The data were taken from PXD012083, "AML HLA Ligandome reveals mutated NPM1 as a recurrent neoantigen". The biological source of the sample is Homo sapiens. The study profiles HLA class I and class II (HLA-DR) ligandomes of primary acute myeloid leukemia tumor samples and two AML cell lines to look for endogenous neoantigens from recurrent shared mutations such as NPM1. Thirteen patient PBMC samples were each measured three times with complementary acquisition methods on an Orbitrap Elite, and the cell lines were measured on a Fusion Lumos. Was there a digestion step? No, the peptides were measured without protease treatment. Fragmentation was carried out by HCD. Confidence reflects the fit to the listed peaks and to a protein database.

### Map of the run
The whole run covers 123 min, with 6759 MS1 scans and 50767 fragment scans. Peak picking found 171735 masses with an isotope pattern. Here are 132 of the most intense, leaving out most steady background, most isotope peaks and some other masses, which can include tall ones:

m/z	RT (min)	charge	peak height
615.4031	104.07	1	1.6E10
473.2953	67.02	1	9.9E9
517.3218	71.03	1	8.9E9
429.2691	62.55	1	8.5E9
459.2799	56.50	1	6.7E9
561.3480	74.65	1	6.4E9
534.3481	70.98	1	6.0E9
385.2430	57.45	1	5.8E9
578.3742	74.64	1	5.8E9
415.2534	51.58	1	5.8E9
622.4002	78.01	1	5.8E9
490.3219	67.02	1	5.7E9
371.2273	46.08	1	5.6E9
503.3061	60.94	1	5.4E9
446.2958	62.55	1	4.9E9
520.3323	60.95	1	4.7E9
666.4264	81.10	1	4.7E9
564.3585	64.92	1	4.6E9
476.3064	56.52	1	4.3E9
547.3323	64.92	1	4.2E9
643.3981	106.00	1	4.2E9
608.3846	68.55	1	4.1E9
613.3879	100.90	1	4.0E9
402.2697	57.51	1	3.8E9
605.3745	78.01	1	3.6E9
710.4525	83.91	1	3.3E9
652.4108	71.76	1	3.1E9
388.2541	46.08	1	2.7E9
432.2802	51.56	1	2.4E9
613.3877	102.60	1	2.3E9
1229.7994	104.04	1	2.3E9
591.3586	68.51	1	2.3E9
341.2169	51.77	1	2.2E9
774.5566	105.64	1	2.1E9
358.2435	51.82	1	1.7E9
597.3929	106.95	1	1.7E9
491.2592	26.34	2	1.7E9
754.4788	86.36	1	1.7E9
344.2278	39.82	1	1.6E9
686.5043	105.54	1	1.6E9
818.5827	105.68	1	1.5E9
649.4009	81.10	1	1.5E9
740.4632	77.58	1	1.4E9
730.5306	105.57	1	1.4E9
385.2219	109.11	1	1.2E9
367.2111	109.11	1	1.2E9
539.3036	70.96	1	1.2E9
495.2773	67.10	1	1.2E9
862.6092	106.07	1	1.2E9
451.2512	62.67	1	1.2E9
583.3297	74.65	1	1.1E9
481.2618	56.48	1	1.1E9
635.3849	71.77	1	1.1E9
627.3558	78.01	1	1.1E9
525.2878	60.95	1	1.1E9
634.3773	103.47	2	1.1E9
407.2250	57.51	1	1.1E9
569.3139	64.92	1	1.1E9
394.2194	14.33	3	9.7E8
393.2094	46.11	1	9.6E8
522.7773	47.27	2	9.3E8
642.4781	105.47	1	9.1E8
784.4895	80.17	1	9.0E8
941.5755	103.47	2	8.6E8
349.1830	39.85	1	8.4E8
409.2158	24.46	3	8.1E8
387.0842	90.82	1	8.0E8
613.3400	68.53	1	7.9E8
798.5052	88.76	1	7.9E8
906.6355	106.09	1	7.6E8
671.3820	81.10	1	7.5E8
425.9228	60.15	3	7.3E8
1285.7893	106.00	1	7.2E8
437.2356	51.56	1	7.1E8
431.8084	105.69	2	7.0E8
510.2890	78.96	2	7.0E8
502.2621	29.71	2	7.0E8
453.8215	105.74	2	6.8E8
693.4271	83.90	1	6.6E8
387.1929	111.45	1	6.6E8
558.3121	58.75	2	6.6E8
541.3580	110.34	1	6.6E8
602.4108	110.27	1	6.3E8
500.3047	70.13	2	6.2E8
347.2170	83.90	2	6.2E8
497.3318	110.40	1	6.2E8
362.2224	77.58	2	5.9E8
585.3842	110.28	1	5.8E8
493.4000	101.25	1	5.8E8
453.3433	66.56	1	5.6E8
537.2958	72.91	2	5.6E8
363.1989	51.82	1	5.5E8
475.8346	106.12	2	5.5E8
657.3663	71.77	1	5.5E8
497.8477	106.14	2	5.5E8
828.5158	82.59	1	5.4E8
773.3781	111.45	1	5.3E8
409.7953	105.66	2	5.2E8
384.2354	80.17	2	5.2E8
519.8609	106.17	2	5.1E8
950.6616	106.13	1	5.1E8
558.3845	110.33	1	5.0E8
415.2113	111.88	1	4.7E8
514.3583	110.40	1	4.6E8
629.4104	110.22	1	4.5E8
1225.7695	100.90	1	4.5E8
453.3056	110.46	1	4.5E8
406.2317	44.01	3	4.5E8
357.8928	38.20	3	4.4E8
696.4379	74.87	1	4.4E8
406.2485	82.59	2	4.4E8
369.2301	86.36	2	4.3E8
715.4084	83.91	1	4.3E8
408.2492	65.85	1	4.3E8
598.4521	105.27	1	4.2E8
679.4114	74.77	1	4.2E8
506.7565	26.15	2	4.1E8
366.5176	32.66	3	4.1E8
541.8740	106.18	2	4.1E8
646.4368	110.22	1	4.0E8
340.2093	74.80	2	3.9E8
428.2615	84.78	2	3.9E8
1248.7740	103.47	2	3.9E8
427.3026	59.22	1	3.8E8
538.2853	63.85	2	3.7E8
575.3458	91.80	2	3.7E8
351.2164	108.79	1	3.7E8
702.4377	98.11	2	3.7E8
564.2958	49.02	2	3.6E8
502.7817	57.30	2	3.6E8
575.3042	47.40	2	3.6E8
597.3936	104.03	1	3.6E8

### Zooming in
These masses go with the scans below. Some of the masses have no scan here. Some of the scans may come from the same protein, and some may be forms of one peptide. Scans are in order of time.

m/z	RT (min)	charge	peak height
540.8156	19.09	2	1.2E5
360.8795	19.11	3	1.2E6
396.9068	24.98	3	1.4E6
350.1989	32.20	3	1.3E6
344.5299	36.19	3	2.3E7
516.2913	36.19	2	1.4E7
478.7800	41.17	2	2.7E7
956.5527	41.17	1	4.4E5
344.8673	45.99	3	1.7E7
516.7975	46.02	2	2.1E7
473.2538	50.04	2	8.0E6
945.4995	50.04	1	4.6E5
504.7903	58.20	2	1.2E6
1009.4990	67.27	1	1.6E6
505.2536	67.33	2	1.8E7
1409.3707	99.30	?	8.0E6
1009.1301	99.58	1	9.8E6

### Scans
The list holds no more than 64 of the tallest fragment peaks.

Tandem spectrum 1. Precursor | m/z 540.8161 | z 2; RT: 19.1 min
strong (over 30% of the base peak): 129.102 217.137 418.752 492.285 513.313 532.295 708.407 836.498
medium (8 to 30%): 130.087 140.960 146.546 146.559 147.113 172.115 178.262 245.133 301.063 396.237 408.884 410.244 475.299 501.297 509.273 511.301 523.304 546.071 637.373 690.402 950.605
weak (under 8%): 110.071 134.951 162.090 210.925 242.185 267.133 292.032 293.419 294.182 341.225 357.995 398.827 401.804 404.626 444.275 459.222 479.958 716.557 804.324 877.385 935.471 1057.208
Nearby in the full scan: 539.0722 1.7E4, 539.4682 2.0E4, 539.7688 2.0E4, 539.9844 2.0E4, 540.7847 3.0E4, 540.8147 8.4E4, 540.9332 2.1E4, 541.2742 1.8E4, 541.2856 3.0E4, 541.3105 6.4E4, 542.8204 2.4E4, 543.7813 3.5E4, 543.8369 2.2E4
First choice: MIKAKSQFK (prob. 0.99)
Source protein: AP-1 complex subunit mu-1 (AP1M1, Q9BXS5)
Ions assigned: 129.102: y1-H2O | 130.087: y1-NH3 | 147.113: y1 | 217.137: a2 | 242.185: IK internal | 245.133: b2 | 294.182: y2 | 410.244: y7-NH3^2 | 418.752: y7^2 | 475.299: y8^2 | 509.273: y4 | 637.373: y5 | 690.402: y6-H2O | 708.407: y6 | 836.498: y7

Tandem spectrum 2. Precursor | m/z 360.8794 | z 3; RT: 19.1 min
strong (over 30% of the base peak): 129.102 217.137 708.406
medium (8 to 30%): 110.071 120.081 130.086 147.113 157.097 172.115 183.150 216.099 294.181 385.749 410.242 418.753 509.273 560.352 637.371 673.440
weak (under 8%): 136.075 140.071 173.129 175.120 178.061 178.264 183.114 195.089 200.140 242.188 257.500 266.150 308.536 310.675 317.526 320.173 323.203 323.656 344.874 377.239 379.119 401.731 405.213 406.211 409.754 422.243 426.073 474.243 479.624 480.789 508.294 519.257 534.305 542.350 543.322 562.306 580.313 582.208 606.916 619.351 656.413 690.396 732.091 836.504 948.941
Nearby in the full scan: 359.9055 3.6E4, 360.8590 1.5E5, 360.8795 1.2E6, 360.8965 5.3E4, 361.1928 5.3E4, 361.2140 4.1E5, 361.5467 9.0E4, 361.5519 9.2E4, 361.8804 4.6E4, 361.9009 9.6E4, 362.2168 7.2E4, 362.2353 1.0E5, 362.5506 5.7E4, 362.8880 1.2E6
Same neutral mass as scan 1, in a different charge state and at about the same time. Recurring here: that scan's y1, y2, y4, y5, y6, y7 and y7^2.
First choice: MIKAKSQFK (prob. 0.99)
Source protein: AP-1 complex subunit mu-1 (AP1M1, Q9BXS5)
Ions assigned: 120.081: imm. F | 129.102: y1-H2O | 130.086: y1-NH3 | 147.113: y1 | 200.140: KA internal | 216.099: SQ internal | 217.137: a2 | 242.188: IK internal | 294.181: y2 | 310.675: y5-NH3^2 | 405.213: y3-NH3 | 409.754: y7-H2O^2 | 410.242: y7-NH3^2 | 418.753: y7^2 | 422.243: y3 | 509.273: y4 | 619.351: y5-H2O | 637.371: y5 | 690.396: y6-H2O | 708.406: y6 | 836.504: y7

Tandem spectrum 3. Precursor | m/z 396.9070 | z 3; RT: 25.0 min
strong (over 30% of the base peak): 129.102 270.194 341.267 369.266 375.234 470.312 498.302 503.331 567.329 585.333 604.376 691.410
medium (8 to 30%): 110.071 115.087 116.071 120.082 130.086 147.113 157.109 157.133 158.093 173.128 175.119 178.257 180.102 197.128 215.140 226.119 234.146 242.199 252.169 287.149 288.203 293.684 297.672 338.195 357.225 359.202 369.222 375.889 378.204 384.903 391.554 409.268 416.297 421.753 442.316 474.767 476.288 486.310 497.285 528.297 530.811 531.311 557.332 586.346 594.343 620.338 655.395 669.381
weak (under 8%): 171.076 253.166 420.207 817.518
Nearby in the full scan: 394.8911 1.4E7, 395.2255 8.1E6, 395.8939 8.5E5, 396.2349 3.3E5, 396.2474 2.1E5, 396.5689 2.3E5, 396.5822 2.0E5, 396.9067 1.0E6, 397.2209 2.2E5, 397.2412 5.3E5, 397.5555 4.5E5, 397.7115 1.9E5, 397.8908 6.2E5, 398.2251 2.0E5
First choice: RLVESTSLRK (prob. 0.99)
Source protein: DNA mismatch repair protein Mlh1 (MLH1, P40692)
Ions assigned: 129.102: y1-H2O | 130.086: y1-NH3 | 147.113: y1 | 242.199: a2 | 252.169: y4^2 | 253.166: b2-NH3 | 270.194: b2 | 293.684: y5-H2O^2 | 341.267: a3 | 357.225: SLR internal | 369.266: b3 | 378.204: b7-H2O^2 | 416.297: y3 | 486.310: y4-NH3 | 498.302: b4 | 503.331: y4 | 567.329: b5-H2O | 585.333: b5 | 604.376: y5 | 691.410: y6

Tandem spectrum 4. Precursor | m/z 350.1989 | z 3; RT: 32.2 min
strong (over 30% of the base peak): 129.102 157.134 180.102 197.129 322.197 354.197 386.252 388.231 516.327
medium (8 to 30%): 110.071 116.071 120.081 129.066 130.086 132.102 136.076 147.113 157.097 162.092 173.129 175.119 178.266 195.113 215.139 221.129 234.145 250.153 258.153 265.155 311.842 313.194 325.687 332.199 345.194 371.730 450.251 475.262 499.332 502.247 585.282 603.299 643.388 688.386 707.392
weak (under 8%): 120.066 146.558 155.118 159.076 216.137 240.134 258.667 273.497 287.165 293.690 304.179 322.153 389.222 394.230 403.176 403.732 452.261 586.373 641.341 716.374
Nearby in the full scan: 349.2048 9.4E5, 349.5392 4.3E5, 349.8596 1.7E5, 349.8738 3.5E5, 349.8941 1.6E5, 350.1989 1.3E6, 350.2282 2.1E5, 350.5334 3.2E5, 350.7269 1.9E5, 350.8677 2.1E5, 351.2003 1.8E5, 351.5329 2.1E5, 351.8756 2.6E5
First choice: EIVGSIKM[Oxidation]R (prob. 0.90)
Source protein: AP-1 complex subunit mu-1 (AP1M1, Q9BXS5)
Ions assigned: 175.119: y1 | 215.139: a2 | 293.690: y5-CH4SO^2 | 322.153: y2 | 322.197: y6-CH4SO^2 | 325.687: y5^2 | 345.194: y6-H2O^2 | 354.197: y6^2 | 371.730: y7-CH4SO^2 | 386.252: y3-CH4SO | 403.732: y7^2 | 450.251: y3 | 643.388: y6-CH4SO | 707.392: y6

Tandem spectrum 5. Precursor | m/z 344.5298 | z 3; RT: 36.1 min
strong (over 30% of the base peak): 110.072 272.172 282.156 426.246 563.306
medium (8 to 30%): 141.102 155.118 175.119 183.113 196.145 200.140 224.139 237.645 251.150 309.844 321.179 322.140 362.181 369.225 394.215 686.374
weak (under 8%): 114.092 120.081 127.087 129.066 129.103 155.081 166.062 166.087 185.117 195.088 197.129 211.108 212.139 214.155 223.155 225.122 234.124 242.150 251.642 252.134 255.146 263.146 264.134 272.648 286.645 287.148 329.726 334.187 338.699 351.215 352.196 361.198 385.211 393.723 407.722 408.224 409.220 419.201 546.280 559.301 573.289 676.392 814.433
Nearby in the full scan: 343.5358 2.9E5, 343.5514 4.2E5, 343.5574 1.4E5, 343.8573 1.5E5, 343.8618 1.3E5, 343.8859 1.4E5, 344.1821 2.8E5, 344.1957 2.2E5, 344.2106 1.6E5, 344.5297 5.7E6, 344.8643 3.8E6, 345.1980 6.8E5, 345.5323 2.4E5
First choice: NIQLHGPPR (prob. 0.99)
Source protein: Basigin (BSG, P35613)
Ions assigned: 110.072: imm. H | 127.087: GP-CO internal | 155.081: GP internal | 175.119: y1 | 185.117: y3^2 | 195.088: HG internal | 200.140: a2 | 211.108: b2-NH3 | 214.155: IQ-CO internal | 223.155: LH-CO internal | 242.150: IQ internal | 251.150: LH internal | 252.134: GPP internal | 255.146: y2-NH3 | 272.172: y2 | 282.156: y5^2 | 338.699: y6^2 | 351.215: y3-H2O | 352.196: y3-NH3 | 369.225: y3 | 394.215: y7-NH3^2 | 409.220: y4-NH3 | 426.246: y4 | 546.280: y5-NH3 | 563.306: y5 | 676.392: y6

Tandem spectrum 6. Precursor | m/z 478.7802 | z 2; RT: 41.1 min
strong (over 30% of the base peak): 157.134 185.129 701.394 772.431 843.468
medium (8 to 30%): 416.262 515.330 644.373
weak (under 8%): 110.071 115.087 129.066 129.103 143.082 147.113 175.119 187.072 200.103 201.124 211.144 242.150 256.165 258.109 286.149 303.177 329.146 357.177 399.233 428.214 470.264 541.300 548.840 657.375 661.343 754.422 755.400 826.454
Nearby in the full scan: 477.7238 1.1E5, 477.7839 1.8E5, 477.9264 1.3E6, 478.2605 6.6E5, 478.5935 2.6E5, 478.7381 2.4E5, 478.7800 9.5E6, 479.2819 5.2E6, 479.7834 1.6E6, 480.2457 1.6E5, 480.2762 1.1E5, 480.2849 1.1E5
First choice: IAAGEVIQR (prob. 0.99)
Source protein: DNA mismatch repair protein Mlh1 (MLH1, P40692)
Ions assigned: 115.087: AA-CO internal | 129.066: AG internal | 143.082: AA internal | 157.134: a2 | 175.119: y1 | 185.129: b2 | 187.072: GE internal | 200.103: AAG internal | 242.150: IQ internal | 256.165: b3 | 258.109: AGE internal | 286.149: y2-NH3 | 303.177: y2 | 329.146: AAGE internal | 357.177: AGEV internal | 399.233: y3-NH3 | 416.262: y3 | 470.264: p-NH3^2 | 515.330: y4 | 541.300: b6 | 644.373: y5 | 701.394: y6 | 754.422: y7-H2O | 755.400: y7-NH3 | 772.431: y7 | 843.468: y8

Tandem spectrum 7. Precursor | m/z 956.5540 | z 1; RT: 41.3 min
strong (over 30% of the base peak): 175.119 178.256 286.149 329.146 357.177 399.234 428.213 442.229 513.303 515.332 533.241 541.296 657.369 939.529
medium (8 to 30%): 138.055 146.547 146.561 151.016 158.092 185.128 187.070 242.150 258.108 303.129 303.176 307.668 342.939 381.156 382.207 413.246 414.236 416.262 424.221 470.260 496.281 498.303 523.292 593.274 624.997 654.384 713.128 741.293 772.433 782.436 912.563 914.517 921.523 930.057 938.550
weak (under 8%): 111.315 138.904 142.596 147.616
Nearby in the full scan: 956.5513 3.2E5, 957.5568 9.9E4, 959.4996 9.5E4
The same neutral mass as scan 6, at another charge and at about the same time. Shared peaks include scan 6's b2, b6, y1, y2, y3, y4 and y7.
First choice: IAAGEVIQR (prob. 0.99)
Source protein: DNA mismatch repair protein Mlh1 (MLH1, P40692)
Ions assigned: 175.119: y1 | 185.128: b2 | 187.070: GE internal | 242.150: IQ internal | 258.108: AGE internal | 303.176: y2 | 329.146: AAGE internal | 357.177: AGEV internal | 414.236: a5 | 416.262: y3 | 424.221: b5-H2O | 442.229: b5 | 470.260: EVIQ internal | 498.303: y4-NH3 | 513.303: a6 | 515.332: y4 | 523.292: b6-H2O | 541.296: b6 | 654.384: b7 | 772.433: y7 | 782.436: b8 | 938.550: p-H2O | 939.529: p-NH3

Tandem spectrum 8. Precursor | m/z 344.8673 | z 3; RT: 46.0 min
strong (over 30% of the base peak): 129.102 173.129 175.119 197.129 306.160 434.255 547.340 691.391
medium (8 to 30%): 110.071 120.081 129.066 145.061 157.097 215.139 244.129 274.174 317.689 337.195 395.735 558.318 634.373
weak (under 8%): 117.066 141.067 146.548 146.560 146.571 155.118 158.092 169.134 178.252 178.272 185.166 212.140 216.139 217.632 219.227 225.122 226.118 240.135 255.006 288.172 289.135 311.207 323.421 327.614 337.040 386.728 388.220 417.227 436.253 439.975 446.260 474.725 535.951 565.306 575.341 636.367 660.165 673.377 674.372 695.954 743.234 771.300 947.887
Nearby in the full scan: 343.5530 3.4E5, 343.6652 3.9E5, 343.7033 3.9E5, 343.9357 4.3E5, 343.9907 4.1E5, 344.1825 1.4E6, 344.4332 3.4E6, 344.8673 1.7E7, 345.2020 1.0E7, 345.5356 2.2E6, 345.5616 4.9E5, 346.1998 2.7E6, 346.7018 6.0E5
Compared with scan 4, the neutral mass is about 15.99 Da lighter. The peaks in common include that scan's y1. Shifted by that mass, divided by the ion's charge: that scan's y2 to 306.160, y3 to 434.255, y5^2 to 317.689, y6 to 691.391, y7^2 to 395.735.
First choice: EIVGSIKMR (prob. 0.99)
Source protein: AP-1 complex subunit mu-1 (AP1M1, Q9BXS5)
Ions assigned: 117.066: GS-CO internal | 129.102: VG-CO internal | 145.061: GS internal | 157.097: VG internal | 158.092: y1-NH3 | 175.119: y1 | 215.139: a2 | 217.632: y3^2 | 225.122: b2-H2O | 226.118: VGS-H2O internal | 244.129: VGS internal | 274.174: y4^2 | 289.135: y2-NH3 | 306.160: y2 | 317.689: y5^2 | 337.195: y6-H2O^2 | 386.728: y7-H2O^2 | 395.735: y7^2 | 417.227: y3-NH3 | 434.255: y3 | 547.340: y4 | 634.373: y5 | 673.377: y6-H2O | 674.372: y6-NH3 | 691.391: y6

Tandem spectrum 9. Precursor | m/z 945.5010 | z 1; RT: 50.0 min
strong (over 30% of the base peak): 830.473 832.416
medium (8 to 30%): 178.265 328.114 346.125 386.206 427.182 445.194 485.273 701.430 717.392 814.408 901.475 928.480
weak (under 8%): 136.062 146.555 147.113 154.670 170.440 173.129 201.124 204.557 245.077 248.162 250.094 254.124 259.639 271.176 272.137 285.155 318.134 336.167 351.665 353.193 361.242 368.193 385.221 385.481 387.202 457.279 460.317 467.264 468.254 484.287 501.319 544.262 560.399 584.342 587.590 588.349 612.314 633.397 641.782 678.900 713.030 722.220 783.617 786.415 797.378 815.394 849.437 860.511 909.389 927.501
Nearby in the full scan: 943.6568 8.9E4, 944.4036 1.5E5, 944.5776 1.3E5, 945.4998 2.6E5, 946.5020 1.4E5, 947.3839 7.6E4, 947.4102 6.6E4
First choice: DETVVNRI (prob. 0.99)
Source protein: DNA mismatch repair protein Mlh1 (MLH1, P40692)
Ions assigned: 245.077: b2 | 318.134: a3 | 346.125: b3 | 427.182: b4-H2O | 445.194: b4 | 484.287: y4-NH3 | 501.319: y4 | 544.262: b5 | 701.430: y6 | 786.415: a7 | 797.378: b7-NH3 | 814.408: b7 | 830.473: y7 | 928.480: p-NH3

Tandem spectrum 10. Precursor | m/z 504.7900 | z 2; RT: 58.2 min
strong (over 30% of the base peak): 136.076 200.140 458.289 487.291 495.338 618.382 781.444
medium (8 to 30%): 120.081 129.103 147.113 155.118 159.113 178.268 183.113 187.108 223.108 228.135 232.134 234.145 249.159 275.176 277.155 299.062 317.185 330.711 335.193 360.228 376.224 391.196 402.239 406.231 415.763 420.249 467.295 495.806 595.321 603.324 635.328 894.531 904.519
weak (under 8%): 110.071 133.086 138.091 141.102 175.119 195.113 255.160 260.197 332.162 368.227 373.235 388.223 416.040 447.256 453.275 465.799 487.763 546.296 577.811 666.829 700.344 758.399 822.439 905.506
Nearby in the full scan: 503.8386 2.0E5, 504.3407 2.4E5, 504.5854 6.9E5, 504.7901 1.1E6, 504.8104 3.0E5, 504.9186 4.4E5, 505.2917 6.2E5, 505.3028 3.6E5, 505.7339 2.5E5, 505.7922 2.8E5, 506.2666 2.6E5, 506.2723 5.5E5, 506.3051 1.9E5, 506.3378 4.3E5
First choice: NLYLVATSK (prob. 0.99)
Source protein: AP-1 complex subunit mu-1 (AP1M1, Q9BXS5)
Ions assigned: 129.103: y1-H2O | 136.076: imm. Y | 147.113: y1 | 200.140: a2 | 228.135: b2 | 234.145: y2 | 249.159: LY-CO internal | 277.155: LY internal | 317.185: y3-H2O | 335.193: y3 | 376.224: YLV internal | 388.223: y4-H2O | 391.196: b3 | 406.231: y4 | 487.291: y5-H2O | 618.382: y6 | 781.444: y7 | 894.531: y8

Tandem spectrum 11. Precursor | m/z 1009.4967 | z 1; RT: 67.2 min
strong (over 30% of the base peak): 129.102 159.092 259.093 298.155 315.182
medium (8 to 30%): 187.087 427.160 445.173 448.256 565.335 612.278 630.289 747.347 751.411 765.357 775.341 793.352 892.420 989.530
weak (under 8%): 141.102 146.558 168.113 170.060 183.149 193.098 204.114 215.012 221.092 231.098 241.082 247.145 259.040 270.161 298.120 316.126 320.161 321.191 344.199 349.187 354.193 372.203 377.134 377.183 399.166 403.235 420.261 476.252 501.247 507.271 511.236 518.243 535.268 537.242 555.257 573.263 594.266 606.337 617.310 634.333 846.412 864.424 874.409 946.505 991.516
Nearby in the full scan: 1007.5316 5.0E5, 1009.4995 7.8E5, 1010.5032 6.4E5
First choice: EEWKGYVV (prob. 0.99)
Source protein: Small ribosomal subunit protein eS6 (RPS6, P62753)
Ions assigned: 159.092: imm. W | 193.098: GY-CO internal | 221.092: GY internal | 231.098: a2 | 259.093: b2 | 315.182: WK internal | 320.161: GYV internal | 349.187: KGY internal | 372.203: WKG internal | 445.173: b3 | 448.256: KGYV internal | 501.247: EWKG internal | 535.268: WKGY internal | 555.257: b4-H2O | 565.335: y5 | 573.263: b4 | 612.278: b5-H2O | 630.289: b5 | 751.411: y6 | 765.357: a6 | 775.341: b6-H2O | 793.352: b6 | 864.424: a7 | 874.409: b7-H2O | 892.420: b7

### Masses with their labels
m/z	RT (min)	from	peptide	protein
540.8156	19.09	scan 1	MIKAKSQFK	AP1M1
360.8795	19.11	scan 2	MIKAKSQFK	AP1M1
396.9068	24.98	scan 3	RLVESTSLRK	MLH1
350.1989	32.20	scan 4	EIVGSIKM[Oxidation]R	AP1M1
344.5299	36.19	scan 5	NIQLHGPPR	BSG
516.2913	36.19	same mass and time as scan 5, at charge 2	NIQLHGPPR	BSG
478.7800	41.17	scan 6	IAAGEVIQR	MLH1
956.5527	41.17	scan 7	IAAGEVIQR	MLH1
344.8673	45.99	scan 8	EIVGSIKMR	AP1M1
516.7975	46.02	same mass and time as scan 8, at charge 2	EIVGSIKMR	AP1M1
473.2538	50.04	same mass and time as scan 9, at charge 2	DETVVNRI	MLH1
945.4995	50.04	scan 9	DETVVNRI	MLH1
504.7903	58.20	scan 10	NLYLVATSK	AP1M1
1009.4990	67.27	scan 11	EEWKGYVV	RPS6
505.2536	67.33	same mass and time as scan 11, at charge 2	EEWKGYVV	RPS6
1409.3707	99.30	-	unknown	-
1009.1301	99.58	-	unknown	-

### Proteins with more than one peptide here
- Scans 1, 2, 4, 8 and 10: 3 peptides of AP-1 complex subunit mu-1 (AP1M1, Q9BXS5). These scans cover residues 64-72, 193-201 and 294-302 of its 423 residues.
- Scans 3, 6, 7 and 9: 3 peptides of DNA mismatch repair protein Mlh1 (MLH1, P40692). These scans cover residues 12-27 and 265-274 of its 756 residues.